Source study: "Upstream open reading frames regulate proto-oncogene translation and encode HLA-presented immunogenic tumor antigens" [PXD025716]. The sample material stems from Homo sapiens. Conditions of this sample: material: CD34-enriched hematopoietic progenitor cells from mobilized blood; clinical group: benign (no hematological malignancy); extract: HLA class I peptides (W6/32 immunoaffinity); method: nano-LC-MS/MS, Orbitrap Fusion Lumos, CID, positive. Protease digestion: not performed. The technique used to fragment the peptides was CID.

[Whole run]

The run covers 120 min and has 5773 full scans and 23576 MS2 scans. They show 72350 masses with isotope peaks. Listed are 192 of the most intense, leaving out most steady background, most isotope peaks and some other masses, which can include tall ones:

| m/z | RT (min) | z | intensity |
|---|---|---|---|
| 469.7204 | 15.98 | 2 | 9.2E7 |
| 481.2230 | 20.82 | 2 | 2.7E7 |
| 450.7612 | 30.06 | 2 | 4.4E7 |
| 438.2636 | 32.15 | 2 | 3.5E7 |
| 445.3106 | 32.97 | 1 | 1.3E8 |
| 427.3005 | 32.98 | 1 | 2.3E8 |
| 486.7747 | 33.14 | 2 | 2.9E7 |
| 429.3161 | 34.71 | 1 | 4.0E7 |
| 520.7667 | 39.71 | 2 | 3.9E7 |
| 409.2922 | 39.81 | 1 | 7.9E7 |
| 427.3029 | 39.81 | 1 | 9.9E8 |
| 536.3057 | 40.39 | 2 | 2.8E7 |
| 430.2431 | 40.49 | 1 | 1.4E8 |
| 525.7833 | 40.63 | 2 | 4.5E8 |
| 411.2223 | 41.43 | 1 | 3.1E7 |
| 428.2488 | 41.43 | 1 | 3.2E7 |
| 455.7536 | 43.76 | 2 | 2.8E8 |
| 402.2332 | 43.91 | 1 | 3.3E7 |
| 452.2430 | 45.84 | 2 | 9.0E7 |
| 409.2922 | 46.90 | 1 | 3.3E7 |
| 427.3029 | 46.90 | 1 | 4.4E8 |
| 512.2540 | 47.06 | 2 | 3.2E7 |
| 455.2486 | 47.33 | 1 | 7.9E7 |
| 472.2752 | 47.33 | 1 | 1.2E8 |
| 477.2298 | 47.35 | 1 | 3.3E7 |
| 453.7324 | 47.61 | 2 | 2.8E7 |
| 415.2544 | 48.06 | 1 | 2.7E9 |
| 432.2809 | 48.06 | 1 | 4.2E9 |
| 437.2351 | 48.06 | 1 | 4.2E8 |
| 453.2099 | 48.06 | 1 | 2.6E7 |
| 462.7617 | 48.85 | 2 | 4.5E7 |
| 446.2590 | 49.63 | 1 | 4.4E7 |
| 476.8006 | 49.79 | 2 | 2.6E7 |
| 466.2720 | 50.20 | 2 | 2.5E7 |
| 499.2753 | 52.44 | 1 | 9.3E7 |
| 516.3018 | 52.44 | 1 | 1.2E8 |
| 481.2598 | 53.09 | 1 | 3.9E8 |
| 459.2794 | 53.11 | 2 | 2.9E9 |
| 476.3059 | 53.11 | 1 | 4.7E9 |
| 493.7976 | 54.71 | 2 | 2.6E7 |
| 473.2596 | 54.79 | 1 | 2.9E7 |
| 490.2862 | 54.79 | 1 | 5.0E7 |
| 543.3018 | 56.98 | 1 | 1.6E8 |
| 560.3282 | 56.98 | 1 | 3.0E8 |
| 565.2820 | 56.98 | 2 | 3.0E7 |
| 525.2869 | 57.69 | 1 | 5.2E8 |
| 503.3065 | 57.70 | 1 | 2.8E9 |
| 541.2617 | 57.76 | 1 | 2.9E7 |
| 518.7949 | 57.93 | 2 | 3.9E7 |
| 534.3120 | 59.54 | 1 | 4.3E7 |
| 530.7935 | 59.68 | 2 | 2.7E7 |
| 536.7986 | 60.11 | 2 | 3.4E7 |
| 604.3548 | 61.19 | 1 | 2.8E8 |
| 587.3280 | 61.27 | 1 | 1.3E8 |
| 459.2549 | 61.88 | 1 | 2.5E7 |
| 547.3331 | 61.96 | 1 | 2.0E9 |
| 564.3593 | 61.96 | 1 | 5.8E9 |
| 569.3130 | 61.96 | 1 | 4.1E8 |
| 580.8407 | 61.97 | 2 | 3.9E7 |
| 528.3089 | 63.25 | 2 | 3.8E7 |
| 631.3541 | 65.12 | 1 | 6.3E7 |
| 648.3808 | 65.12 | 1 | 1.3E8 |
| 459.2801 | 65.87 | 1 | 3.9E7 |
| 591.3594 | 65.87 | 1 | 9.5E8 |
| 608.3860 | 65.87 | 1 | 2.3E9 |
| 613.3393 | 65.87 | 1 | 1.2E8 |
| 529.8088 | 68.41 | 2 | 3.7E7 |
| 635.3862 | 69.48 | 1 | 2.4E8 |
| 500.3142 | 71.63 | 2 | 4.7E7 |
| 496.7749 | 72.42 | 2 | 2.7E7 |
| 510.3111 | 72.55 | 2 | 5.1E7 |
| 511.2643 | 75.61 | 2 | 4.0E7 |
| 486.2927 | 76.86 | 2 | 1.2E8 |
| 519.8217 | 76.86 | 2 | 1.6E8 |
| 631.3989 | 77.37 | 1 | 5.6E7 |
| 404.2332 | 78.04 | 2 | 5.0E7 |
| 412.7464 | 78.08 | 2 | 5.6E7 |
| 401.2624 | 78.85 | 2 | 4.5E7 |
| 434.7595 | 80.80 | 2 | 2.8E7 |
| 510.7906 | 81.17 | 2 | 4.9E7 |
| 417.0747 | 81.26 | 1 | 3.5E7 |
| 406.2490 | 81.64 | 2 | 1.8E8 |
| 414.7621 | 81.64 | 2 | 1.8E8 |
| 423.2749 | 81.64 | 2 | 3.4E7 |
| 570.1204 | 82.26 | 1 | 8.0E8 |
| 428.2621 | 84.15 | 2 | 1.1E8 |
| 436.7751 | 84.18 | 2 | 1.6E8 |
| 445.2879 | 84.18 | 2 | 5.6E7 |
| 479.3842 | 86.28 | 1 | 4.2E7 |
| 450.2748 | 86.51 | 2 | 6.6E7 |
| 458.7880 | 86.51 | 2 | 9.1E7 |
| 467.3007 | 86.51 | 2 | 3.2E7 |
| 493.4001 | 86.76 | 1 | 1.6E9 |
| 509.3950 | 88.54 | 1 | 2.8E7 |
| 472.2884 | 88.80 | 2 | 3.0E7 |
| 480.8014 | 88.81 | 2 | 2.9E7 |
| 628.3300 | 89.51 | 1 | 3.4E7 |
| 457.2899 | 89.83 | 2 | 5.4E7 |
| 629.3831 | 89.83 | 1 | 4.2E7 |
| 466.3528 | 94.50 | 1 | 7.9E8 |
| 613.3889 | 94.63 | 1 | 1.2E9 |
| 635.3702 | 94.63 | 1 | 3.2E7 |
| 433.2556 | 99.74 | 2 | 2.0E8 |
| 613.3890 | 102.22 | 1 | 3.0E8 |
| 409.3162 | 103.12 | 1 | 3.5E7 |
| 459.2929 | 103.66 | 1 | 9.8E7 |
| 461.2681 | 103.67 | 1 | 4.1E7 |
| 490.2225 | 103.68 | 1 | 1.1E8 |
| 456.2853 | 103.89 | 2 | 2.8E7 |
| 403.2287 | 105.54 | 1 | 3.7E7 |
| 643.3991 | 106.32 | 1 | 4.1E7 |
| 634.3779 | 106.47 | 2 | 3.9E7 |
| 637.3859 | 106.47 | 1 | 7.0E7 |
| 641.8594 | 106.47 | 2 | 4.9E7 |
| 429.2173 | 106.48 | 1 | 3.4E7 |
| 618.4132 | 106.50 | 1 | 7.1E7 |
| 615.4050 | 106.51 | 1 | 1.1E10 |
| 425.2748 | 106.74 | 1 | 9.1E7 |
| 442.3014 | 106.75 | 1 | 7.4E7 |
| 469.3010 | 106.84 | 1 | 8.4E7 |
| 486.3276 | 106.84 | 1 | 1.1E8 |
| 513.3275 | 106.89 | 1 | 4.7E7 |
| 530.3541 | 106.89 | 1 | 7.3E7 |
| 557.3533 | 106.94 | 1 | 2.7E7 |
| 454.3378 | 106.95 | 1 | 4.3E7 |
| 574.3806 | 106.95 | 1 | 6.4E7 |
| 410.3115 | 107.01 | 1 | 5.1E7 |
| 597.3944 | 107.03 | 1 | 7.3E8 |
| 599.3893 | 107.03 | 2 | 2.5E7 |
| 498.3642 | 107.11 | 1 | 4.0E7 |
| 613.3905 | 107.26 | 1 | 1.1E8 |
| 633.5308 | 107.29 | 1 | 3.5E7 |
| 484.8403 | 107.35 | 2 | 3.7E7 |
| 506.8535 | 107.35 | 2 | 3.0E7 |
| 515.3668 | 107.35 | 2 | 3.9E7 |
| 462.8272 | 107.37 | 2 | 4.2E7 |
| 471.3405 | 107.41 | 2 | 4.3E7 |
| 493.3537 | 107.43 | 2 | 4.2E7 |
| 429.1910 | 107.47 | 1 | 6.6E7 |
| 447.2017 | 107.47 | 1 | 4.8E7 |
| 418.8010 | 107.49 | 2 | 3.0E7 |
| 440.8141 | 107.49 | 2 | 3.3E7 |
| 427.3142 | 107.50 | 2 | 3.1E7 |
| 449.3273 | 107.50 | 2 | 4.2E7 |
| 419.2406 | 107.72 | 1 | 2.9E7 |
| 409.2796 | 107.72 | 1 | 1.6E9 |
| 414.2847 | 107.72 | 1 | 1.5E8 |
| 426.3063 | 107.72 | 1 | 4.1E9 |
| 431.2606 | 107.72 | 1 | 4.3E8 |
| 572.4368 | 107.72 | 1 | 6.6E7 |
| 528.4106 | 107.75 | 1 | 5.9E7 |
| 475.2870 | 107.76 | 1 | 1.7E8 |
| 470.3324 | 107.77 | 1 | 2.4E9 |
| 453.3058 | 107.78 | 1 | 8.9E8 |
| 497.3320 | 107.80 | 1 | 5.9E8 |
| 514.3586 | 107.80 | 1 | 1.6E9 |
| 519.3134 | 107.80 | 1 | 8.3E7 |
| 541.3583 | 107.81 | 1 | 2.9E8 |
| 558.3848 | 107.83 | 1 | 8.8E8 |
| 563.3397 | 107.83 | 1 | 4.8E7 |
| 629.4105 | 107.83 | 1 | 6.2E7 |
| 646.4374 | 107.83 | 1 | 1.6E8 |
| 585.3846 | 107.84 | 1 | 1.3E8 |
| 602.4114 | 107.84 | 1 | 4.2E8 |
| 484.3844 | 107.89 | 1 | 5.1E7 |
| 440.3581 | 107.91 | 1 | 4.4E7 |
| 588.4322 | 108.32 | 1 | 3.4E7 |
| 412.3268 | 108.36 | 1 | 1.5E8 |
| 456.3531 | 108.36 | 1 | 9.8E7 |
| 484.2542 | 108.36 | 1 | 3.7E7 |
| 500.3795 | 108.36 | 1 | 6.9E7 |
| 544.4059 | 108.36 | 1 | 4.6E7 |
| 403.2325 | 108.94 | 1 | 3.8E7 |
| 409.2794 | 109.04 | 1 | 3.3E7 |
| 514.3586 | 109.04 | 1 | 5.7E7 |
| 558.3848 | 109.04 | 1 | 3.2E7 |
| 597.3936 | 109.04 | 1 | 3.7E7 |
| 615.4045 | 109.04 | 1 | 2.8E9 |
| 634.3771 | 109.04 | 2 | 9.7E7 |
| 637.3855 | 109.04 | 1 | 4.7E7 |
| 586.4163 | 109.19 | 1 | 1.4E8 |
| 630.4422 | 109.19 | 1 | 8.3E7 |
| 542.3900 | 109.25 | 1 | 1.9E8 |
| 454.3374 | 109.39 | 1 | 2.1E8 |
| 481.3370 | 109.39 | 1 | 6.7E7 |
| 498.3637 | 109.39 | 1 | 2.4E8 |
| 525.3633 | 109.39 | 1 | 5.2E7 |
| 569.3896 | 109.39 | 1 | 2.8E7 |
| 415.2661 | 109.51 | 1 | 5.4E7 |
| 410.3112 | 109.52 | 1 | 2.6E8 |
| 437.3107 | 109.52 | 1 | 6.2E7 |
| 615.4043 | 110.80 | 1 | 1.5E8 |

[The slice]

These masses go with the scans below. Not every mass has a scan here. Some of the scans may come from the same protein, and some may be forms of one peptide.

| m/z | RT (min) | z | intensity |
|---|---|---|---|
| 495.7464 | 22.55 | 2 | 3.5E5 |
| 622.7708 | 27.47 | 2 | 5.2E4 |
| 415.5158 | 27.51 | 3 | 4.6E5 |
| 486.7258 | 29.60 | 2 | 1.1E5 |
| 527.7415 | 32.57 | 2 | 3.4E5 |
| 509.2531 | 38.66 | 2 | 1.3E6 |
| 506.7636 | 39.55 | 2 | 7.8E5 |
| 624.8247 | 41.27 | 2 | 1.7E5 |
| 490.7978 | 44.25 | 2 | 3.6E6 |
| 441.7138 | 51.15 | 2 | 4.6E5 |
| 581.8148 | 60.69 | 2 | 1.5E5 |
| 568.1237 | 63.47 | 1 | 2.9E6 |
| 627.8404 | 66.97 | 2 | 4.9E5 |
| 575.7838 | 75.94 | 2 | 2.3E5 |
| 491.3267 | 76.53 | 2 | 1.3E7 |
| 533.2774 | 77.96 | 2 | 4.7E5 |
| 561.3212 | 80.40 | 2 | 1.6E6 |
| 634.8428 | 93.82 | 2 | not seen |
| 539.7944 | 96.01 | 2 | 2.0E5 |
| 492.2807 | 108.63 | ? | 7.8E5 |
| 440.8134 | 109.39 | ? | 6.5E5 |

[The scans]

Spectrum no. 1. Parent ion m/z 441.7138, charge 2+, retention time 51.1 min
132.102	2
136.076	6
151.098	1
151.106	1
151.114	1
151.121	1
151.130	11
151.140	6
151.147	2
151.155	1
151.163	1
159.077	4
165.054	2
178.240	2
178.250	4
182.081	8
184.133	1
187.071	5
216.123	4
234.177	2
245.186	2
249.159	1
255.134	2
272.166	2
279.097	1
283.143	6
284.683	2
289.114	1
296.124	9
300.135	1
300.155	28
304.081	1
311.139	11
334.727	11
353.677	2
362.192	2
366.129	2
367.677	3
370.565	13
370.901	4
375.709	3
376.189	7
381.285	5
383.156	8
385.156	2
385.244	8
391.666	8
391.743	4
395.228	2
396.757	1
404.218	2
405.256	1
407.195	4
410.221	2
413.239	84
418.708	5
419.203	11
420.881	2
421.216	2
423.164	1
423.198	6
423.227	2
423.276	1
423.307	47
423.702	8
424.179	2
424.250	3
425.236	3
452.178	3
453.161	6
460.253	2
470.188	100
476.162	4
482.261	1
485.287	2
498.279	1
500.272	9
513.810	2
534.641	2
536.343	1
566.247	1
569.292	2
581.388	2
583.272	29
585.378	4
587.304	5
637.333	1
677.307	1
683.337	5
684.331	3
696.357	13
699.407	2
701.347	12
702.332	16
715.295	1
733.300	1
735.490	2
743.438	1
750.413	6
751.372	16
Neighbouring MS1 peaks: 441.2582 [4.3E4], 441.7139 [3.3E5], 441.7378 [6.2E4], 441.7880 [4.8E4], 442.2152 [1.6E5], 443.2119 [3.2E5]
Fragment matches:
y1 182.08
y2 296.12
y3 383.16
y4 470.19
y5 583.27
y6 696.36
b2 187.07
b3 300.16
b4 413.24
b5 500.27
b6 587.30
b7 701.35
y2-NH3 279.10
y3-NH3 366.13
y4-H2O 452.18
y4-NH3 453.16
y5-NH3 566.25
b4-H2O 395.23
b5-H2O 482.26
b6-H2O 569.29
b7-H2O 683.34
a2 159.08
a4 385.24
SSN internal 289.11
Imm-Y 136.08
Best candidate: DALISSNY [99%]
Source protein: TBC1 domain family member 5 (TBC1D5, Q92609)

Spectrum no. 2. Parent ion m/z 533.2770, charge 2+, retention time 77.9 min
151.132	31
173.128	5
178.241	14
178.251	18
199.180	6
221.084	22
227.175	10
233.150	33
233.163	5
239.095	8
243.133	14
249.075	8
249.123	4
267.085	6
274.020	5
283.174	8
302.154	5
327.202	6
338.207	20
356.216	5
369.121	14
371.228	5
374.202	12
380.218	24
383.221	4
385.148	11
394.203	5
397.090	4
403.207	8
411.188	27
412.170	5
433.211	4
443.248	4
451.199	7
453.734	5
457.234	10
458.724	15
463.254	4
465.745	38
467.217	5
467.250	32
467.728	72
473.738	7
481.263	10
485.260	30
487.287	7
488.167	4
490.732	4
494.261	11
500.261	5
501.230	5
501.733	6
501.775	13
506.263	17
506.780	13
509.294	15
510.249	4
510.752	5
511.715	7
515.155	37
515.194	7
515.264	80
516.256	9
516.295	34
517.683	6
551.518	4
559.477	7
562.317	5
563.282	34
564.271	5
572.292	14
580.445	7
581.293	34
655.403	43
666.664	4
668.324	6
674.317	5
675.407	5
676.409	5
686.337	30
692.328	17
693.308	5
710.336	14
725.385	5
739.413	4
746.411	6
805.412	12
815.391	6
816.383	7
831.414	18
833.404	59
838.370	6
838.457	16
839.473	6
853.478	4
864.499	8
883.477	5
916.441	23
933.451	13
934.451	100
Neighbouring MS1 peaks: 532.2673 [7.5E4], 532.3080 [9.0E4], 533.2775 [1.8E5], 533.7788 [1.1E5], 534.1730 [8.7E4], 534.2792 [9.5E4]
Fragment matches:
y2 233.15
y3 380.22
y4 494.26
y5 581.29
y6 710.34
b2 243.13
b3 356.22
b4 485.26
b5 572.29
b6 686.34
b7 833.40
b8 934.45
y5-H2O 563.28
y5-NH3 564.27
y6-H2O 692.33
y6-NH3 693.31
y7-H2O 805.41
b3-H2O 338.21
b4-H2O 467.25
b6-H2O 668.32
b7-H2O 815.39
b7-NH3 816.38
b8-H2O 916.44
LLES internal 443.25
Best candidate: ELLESNFTL [99%]
Source protein: PAT complex subunit CCDC47 (CCDC47, Q96A33)

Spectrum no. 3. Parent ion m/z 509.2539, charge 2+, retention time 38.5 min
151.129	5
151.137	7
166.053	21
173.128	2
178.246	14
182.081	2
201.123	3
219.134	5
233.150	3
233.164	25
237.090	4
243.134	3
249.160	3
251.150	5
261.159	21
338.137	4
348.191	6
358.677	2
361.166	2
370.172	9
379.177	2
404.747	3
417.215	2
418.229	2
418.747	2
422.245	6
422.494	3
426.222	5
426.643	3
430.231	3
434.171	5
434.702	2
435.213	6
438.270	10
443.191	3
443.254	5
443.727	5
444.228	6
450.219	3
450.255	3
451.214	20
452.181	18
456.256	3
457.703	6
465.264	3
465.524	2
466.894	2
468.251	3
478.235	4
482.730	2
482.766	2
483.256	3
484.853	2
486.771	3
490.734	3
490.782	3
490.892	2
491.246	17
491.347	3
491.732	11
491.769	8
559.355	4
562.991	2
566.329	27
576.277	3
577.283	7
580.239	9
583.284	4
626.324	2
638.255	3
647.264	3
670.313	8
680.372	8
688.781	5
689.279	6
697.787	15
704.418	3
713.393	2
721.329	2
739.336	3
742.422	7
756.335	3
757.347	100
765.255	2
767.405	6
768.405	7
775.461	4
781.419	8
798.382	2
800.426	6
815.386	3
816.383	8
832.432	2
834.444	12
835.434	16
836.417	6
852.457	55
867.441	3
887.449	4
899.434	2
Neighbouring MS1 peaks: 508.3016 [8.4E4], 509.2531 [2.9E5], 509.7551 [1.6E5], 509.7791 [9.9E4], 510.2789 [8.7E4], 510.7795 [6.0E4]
Fragment matches:
y1 166.05
y2 237.09
y3 338.14
y4 452.18
y5 580.24
b4 438.27
b5 566.33
b6 680.37
b7 781.42
b8 852.46
y4-H2O 434.17
b8-H2O 834.44
b8-NH3 835.43
Best candidate: LPQVQNTAM(+15.99) [99%]
Source protein: RNA-binding protein 4 (RBM4, Q9BWF3)

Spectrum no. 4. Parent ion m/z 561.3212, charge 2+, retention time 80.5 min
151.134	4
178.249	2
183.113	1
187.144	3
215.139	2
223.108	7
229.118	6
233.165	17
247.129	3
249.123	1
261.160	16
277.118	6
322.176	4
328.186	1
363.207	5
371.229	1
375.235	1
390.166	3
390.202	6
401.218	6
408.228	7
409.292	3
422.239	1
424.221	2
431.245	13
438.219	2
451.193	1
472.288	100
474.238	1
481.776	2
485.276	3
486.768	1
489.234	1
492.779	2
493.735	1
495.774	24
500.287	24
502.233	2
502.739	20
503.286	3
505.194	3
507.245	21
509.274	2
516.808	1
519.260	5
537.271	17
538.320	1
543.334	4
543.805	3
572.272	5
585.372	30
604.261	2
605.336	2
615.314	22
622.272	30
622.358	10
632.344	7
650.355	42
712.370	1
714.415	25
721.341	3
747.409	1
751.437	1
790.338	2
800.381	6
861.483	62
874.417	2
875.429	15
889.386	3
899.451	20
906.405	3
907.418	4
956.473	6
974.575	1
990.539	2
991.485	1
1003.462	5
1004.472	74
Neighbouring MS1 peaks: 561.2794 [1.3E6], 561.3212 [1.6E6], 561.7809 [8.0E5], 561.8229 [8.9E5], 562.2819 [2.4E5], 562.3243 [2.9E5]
Fragment matches:
y3 375.24
y4 472.29
y5 585.37
y6 714.42
y7 861.48
y7 2+ 431.25
y8 974.58
b2 261.16
b3 408.23
b4 537.27
b5 650.36
b6 747.41
b8 990.54
b8 2+ 495.77
y7-H2O 2+ 422.24
b4-H2O 519.26
b5-H2O 632.34
b8-H2O 2+ 486.77
a2 233.17
a4 509.27
a5 622.36
FE-CO internal 249.12
FE internal 277.12
LFE internal 390.20
LFEL internal 503.29
Best candidate: FLFELPSRL [99%]
Source protein: Vacuolar protein sorting-associated protein 51 homolog (VPS51, Q9UID3)
Apparently also in the isolation window: TLWVDPYEV (2+), giving b2 215.14, y2 247.13, b3 401.22, b4 500.29, y4 507.25, b5 615.31, y5 622.27, b6 712.37, y6 721.34, b7 875.43, y7 907.42, b8 1004.47

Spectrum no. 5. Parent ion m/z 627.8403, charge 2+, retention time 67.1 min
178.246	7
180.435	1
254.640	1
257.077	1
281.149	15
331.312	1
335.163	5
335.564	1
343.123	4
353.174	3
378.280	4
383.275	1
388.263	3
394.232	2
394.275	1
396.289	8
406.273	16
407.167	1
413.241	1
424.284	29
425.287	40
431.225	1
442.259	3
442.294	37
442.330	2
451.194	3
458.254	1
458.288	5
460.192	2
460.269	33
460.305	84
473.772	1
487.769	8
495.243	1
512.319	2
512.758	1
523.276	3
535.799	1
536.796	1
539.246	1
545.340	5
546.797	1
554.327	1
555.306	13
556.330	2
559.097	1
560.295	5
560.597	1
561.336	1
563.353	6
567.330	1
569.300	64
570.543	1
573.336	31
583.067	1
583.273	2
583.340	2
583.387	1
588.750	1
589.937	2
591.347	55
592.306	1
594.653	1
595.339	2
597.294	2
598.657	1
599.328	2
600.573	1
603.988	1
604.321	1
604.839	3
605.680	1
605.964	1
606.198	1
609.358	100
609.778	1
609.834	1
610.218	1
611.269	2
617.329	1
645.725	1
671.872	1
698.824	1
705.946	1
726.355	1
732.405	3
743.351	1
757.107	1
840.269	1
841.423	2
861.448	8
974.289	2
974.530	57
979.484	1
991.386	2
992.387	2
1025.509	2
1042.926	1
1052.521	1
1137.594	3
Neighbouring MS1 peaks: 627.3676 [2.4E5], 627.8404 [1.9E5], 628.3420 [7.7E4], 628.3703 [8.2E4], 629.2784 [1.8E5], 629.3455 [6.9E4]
Fragment matches:
y2 281.15
y3 394.23
y4 523.28
y6 743.35
b3 383.28
b4 512.32
b6 732.41
b7 861.45
b7 2+ 431.23
b8 974.53
b8 2+ 487.77
b9 1137.59
b9 2+ 569.30
b9-H2O 2+ 560.30
LLEG internal 413.24
Best candidate: RLLEGYEIYV [99%]
Source protein: Mediator of DNA damage checkpoint protein 1 (MDC1, Q14676)

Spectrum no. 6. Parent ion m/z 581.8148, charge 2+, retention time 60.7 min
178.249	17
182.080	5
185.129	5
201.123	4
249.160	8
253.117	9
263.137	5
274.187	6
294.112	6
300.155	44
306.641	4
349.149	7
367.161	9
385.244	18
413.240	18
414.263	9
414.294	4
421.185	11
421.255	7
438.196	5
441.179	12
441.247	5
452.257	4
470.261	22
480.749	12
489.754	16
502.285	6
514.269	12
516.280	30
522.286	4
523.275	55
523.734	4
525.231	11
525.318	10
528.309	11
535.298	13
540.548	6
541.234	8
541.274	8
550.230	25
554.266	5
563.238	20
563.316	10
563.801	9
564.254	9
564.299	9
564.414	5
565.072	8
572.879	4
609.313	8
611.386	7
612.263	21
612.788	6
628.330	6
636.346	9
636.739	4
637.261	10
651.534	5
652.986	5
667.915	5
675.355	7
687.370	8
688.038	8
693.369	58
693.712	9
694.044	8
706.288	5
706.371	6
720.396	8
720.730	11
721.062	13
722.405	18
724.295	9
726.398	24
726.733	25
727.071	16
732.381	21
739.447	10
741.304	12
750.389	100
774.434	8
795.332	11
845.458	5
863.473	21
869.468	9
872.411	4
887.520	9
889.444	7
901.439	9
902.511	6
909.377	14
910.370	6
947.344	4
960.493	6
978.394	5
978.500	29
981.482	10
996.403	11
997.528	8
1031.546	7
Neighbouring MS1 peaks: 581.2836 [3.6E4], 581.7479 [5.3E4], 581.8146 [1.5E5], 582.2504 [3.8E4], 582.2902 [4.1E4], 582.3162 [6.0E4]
Fragment matches:
y2 274.19
y3 421.26
y4 535.30
y5 636.35
y6 693.37
y7 750.39
y8 863.47
y9 978.50
y9 2+ 489.75
b2 185.13
b3 300.16
b4 413.24
b5 470.26
b7 628.33
b9 889.44
b10 2+ 523.28
y6-H2O 675.36
y7-H2O 732.38
y8-H2O 845.46
y9-H2O 960.49
y9-H2O 2+ 480.75
b9-NH3 872.41
b10-H2O 2+ 514.27
a4 385.24
Best candidate: ALDLGGTNFRV [99%]
Source protein: Hexokinase-1 (HK1, P19367) (or a close relative)
Apparently also in the isolation window: RLVEIQYEL (2+), giving b5 611.39, b6 739.45, b7 902.51, b8 1031.55

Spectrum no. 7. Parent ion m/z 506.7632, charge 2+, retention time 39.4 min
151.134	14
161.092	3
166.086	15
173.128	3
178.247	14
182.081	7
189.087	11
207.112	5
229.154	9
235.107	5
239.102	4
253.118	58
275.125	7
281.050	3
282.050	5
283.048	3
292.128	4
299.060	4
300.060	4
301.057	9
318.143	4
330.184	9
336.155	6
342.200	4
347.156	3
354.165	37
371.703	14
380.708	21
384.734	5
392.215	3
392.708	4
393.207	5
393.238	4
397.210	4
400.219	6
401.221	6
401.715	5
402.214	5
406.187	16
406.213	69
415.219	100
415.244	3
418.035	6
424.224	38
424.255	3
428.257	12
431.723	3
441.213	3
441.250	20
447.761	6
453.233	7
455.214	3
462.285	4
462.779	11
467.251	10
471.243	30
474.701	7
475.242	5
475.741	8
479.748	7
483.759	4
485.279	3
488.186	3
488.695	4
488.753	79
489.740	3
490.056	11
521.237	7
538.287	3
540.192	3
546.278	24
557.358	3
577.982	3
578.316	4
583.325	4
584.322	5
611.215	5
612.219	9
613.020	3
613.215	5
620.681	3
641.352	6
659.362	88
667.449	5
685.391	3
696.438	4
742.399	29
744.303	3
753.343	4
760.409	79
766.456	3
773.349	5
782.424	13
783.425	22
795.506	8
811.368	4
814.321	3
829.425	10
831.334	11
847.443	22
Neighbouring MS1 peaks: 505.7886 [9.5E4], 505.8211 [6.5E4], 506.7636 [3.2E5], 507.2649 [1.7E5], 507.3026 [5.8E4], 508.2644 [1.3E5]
Fragment matches:
y1 166.09
y2 253.12
y3 354.17
y4 467.25
y5 538.29
b2 275.13
b4 475.24
b5 546.28
b6 659.36
b6 2+ 330.18
b7 760.41
b7 2+ 380.71
b8 847.44
b8 2+ 424.22
y2-H2O 235.11
y3-H2O 336.16
b6-H2O 641.35
b7-H2O 742.40
b7-H2O 2+ 371.70
b8-H2O 829.43
b8-H2O 2+ 415.22
TS-CO internal 161.09
TS internal 189.09
Best candidate: HHSLALTSF [99%]
Source protein: tRNA-splicing endonuclease subunit Sen34 (TSEN34, Q9BSV6)

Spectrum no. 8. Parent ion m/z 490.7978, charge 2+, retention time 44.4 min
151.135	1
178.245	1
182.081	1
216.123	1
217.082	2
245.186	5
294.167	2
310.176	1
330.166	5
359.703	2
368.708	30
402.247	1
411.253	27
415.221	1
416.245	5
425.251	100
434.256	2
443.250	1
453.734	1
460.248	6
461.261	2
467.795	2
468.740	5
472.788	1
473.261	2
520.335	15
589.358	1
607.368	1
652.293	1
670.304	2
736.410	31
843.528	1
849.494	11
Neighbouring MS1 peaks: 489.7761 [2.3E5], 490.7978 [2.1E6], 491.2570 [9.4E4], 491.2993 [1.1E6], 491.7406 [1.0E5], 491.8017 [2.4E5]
Fragment matches:
y2 245.19
y4 461.26
y7 843.53
b2 294.17
b4 520.34
b5 607.37
b6 736.41
b6 2+ 368.71
b7 849.49
b7 2+ 425.25
y4-H2O 443.25
b5-H2O 589.36
b6-H2O 2+ 359.70
b7-H2O 2+ 416.25
SE internal 217.08
ISE internal 330.17
Best candidate: HRLISELL [50%]; HRLISEIL [50%]
These differ only by I and L, which have the same mass.
Source protein: SWI/SNF-related matrix-associated actin-dependent regulator of chromatin subfamily E member 1 (SMARCE1, Q969G3) (or a close relative)

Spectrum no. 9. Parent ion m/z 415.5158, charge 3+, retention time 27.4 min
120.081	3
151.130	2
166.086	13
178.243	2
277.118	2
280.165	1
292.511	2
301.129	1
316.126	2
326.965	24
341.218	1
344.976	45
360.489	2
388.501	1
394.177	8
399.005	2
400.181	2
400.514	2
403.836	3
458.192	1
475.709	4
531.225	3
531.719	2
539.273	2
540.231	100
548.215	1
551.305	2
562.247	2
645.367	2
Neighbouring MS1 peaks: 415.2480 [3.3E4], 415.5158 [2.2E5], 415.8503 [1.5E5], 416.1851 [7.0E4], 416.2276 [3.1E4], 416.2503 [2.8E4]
Fragment matches:
y1 166.09
y3 458.19
b2 301.13
b5 2+ 316.13
b6 2+ 394.18
b7 2+ 475.71
b8 2+ 540.23
y2-H2O 277.12
b8-H2O 2+ 531.23
b8-NH3 2+ 531.72
Imm-F 120.08
Best candidate: YHSQDRYEF [99%]
Source protein: DNA-binding protein Ikaros (IKZF1, Q13422) (or a close relative)

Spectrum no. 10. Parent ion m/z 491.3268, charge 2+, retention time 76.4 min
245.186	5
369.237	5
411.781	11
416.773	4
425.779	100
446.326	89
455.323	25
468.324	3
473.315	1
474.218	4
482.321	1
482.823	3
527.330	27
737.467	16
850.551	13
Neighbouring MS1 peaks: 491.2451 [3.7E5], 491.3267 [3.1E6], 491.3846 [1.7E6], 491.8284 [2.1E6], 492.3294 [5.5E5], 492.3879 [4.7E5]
Fragment matches:
y2 245.19
y4 455.32
b5 527.33
b7 737.47
b7 2+ 369.24
b8 850.55
b8 2+ 425.78
b8-H2O 2+ 416.77
parent-H2O 2+ 482.32
Best candidate: SRLGLPLLL [80%]; LRSGLPLLL [10%]
More than one peptide fits the precursor and some of the fragments.
Source protein: tRNA-splicing endonuclease subunit Sen34 (TSEN34, Q9BSV6), if the peptide is right

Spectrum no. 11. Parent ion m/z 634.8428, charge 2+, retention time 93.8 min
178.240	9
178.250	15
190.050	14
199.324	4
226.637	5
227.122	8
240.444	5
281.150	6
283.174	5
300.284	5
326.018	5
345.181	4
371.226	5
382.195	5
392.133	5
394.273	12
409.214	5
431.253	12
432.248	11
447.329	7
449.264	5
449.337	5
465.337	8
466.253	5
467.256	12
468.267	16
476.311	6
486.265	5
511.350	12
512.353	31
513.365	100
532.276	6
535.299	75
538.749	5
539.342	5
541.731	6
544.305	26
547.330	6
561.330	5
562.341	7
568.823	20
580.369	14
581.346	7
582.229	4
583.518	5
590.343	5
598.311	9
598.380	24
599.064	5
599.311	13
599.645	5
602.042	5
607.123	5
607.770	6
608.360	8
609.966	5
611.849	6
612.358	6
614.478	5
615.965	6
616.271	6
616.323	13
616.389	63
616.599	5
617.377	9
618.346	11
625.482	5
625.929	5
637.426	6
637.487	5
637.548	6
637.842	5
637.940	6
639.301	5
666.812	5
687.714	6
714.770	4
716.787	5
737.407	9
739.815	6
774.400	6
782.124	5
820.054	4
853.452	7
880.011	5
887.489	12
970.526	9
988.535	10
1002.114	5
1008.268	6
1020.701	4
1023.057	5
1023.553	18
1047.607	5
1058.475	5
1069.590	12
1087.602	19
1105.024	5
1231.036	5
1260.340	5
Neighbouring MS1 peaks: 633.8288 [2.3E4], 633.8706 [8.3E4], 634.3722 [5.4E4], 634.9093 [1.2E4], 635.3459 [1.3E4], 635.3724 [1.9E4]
Fragment matches:
y2 281.15
y3 382.20
y5 608.36
y6 737.41
b5 532.28
b7 774.40
b8 887.49
b9 988.54
b10 1087.60
b9-H2O 970.53
b10-H2O 1069.59
Best candidate: SPYALELLTVY [90%]
Source protein: 2'-5'-oligoadenylate synthase 2 (OAS2, P29728)

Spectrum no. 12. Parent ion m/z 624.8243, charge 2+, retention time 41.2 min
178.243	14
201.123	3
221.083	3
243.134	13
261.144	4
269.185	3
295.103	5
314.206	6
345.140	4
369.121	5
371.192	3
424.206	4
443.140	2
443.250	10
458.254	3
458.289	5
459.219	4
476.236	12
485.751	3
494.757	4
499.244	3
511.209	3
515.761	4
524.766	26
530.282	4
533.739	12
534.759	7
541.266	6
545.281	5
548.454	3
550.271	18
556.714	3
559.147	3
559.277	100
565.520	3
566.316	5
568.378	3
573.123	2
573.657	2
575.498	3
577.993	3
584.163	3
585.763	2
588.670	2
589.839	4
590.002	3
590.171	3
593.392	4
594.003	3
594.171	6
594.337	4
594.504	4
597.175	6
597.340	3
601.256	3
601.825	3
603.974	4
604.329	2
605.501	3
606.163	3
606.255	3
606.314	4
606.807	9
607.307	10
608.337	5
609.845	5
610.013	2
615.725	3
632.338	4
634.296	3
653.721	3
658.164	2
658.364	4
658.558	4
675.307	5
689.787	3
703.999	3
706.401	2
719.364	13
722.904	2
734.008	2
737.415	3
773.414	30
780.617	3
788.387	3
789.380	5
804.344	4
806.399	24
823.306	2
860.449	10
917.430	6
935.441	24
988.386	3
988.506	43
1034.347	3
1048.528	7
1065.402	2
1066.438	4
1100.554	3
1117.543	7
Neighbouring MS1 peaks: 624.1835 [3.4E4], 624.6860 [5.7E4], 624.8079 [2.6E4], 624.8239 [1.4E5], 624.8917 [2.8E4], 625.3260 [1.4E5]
Fragment matches:
y2 261.14
y4 476.24
y5 632.34
y6 719.36
y7 806.40
y8 935.44
y9 1048.53
y9 2+ 524.77
b2 201.12
b3 314.21
b4 443.25
b5 530.28
b7 773.41
b8 860.45
b9 988.51
b9 2+ 494.76
b10 1117.54
b10 2+ 559.28
y2-H2O 243.13
y3-H2O 371.19
y7-H2O 788.39
y7-NH3 789.38
y8-H2O 917.43
y8-H2O 2+ 459.22
y9-H2O 2+ 515.76
b9-H2O 2+ 485.75
b10-H2O 2+ 550.27
SQE internal 345.14
Best candidate: SLLESSRSQEL [99%]
Source protein: Ankyrin repeat domain-containing protein 13A (ANKRD13A, Q8IZ07)

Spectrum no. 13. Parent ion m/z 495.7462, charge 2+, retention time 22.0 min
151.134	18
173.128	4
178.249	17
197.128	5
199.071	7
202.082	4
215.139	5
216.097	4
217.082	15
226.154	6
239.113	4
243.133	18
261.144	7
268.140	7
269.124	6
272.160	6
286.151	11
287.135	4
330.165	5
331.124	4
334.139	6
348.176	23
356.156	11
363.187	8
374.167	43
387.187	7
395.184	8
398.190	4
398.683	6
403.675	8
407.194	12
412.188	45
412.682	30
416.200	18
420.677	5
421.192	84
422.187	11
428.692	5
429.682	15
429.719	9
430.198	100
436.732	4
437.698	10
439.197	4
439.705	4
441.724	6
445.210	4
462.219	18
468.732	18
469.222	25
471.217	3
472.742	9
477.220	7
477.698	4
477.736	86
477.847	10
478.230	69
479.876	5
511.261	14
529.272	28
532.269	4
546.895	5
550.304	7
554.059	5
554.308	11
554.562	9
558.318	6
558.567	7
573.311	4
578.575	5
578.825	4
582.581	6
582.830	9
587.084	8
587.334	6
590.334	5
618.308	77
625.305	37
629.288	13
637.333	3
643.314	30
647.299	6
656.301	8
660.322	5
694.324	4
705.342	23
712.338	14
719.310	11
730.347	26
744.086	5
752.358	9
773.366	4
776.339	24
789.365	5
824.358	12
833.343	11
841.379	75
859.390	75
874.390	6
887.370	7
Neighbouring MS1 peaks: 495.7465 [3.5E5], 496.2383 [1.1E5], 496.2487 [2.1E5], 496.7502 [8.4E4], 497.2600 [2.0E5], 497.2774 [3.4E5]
Fragment matches:
y2 261.14
y3 348.18
y4 462.22
y6 618.31
y7 705.34
b2 286.15
b5 529.27
b6 643.31
b7 730.35
b8 859.39
y2-H2O 243.13
y3-H2O 330.17
b2-H2O 268.14
b2-NH3 269.12
b3-NH3 356.16
b5-H2O 511.26
b6-H2O 625.31
b7-H2O 712.34
b8-H2O 841.38
b8-H2O 2+ 421.19
SE-H2O internal 199.07
NS internal 202.08
SE internal 217.08
NSE internal 331.12
Best candidate: ERSGVNSEL [99%]
Source protein: Protein DEK (DEK, P35659)

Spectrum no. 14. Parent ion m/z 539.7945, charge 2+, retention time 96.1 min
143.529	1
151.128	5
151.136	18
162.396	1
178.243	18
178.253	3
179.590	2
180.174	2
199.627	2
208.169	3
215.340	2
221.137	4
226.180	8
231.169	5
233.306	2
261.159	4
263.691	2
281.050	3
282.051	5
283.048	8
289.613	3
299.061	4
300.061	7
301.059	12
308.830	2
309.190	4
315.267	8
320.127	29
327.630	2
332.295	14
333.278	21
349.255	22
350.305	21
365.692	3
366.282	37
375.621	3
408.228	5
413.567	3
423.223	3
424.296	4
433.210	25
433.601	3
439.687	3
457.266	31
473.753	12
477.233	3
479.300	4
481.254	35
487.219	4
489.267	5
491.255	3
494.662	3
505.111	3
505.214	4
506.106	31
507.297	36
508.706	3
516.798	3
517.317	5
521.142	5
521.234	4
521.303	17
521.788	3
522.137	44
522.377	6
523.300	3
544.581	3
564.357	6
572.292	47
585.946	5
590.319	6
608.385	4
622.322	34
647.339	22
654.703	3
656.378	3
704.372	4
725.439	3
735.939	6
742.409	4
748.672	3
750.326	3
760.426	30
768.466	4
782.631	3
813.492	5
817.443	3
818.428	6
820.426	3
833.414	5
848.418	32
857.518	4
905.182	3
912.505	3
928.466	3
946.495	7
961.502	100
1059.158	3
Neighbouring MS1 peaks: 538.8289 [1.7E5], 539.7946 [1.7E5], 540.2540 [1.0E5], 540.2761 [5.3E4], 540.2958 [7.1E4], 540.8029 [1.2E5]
Fragment matches:
y2 231.17
y4 457.27
y5 572.29
y7 818.43
b2 261.16
b3 408.23
b4 507.30
b5 622.32
b7 848.42
b8 961.50
a4 479.30
a7 820.43
Best candidate: FLFVDPELV [99%]
Source protein: Phosphoinositide 3-kinase regulatory subunit 6 (PIK3R6, Q5UE93)

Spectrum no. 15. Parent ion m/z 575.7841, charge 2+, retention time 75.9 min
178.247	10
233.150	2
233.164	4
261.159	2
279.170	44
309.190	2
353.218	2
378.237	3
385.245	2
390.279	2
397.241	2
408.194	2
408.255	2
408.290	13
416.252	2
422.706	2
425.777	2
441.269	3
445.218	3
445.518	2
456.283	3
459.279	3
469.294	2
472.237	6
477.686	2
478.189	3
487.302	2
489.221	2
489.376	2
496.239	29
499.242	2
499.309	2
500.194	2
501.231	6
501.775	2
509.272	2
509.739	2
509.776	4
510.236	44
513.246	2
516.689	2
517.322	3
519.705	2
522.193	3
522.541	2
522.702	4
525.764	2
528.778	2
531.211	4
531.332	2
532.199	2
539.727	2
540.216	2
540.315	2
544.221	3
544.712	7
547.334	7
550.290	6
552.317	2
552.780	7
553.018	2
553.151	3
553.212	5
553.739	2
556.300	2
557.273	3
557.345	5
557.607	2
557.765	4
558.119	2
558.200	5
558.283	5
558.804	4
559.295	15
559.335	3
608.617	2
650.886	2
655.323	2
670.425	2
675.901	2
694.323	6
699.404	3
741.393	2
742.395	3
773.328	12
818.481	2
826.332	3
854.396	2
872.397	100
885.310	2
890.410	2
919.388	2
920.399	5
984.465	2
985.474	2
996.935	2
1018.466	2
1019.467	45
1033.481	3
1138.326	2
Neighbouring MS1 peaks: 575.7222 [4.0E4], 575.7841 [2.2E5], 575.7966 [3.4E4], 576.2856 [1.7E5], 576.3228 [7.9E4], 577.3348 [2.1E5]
Fragment matches:
y2 279.17
y3 378.24
y4 509.27
y7 890.41
b2 261.16
b4 513.25
b6 773.33
b7 872.40
b8 1019.47
b8 2+ 510.24
y8-H2O 985.47
b7-H2O 854.40
b8-H2O 2+ 501.23
a2 233.16
Best candidate: FLDHEMVFL [99%]
Source protein: Mediator of RNA polymerase II transcription subunit 18 (MED18, Q9BUE0)

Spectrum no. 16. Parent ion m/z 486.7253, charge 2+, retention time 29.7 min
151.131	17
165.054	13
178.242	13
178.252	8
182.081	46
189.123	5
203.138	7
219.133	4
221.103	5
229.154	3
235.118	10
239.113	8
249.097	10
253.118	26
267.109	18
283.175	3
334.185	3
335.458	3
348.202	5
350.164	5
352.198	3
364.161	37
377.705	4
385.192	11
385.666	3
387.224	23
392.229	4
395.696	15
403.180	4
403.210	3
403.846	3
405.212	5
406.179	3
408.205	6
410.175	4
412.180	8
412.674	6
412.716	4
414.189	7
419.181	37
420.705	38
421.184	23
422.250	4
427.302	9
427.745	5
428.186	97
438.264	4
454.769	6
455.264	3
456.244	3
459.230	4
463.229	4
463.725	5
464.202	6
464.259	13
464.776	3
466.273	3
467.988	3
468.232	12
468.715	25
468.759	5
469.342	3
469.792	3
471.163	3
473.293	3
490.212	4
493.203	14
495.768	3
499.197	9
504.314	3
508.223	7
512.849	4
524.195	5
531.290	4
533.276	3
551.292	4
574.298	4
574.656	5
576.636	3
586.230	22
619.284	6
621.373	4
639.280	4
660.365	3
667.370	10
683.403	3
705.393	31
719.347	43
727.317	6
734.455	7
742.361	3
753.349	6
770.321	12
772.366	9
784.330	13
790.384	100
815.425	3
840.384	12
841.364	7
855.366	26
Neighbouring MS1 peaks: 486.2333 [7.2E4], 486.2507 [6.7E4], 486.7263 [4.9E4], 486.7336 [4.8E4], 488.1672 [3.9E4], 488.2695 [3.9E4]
Fragment matches:
y2 189.12
y4 387.22
b4 499.20
b5 586.23
b7 784.33
b8 855.37
b8 2+ 428.19
y5-H2O 456.24
b6-CH4SO 619.28
b8-H2O 2+ 419.18
Best candidate: DHM(+15.99)VSPTAV [70%]
Source protein: Syntaxin-10 (STX10, O60499), if the peptide is right

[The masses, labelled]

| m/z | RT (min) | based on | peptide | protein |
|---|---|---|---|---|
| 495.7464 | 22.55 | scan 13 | ERSGVNSEL | DEK |
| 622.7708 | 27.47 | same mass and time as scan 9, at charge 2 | YHSQDRYEF | IKZF1 (or a close relative) |
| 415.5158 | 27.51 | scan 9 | YHSQDRYEF | IKZF1 (or a close relative) |
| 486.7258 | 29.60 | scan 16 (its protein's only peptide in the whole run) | DHM(+15.99)VSPTAV (uncertain) | STX10, if the peptide is right (rests on one peptide) |
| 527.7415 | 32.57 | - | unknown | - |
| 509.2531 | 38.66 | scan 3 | LPQVQNTAM(+15.99) | RBM4 |
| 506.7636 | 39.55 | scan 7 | HHSLALTSF | TSEN34 |
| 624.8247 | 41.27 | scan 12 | SLLESSRSQEL | ANKRD13A |
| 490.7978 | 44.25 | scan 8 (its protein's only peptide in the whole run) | HRLISELL (I or L uncertain) | SMARCE1 (or a close relative) (rests on one peptide) |
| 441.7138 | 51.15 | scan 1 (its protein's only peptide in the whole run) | DALISSNY | TBC1D5 (rests on one peptide) |
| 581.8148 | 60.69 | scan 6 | ALDLGGTNFRV | HK1 (or a close relative) |
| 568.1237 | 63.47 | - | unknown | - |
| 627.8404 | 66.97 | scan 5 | RLLEGYEIYV | MDC1 |
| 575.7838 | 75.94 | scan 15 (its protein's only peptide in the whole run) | FLDHEMVFL | MED18 (rests on one peptide) |
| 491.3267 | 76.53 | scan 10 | SRLGLPLLL (uncertain) | TSEN34, if the peptide is right |
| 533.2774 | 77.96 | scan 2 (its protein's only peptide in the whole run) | ELLESNFTL | CCDC47 (rests on one peptide) |
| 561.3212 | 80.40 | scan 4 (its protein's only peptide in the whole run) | FLFELPSRL | VPS51 (rests on one peptide) |
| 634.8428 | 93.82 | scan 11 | SPYALELLTVY | OAS2 |
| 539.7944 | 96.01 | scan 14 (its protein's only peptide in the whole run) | FLFVDPELV | PIK3R6 (rests on one peptide) |
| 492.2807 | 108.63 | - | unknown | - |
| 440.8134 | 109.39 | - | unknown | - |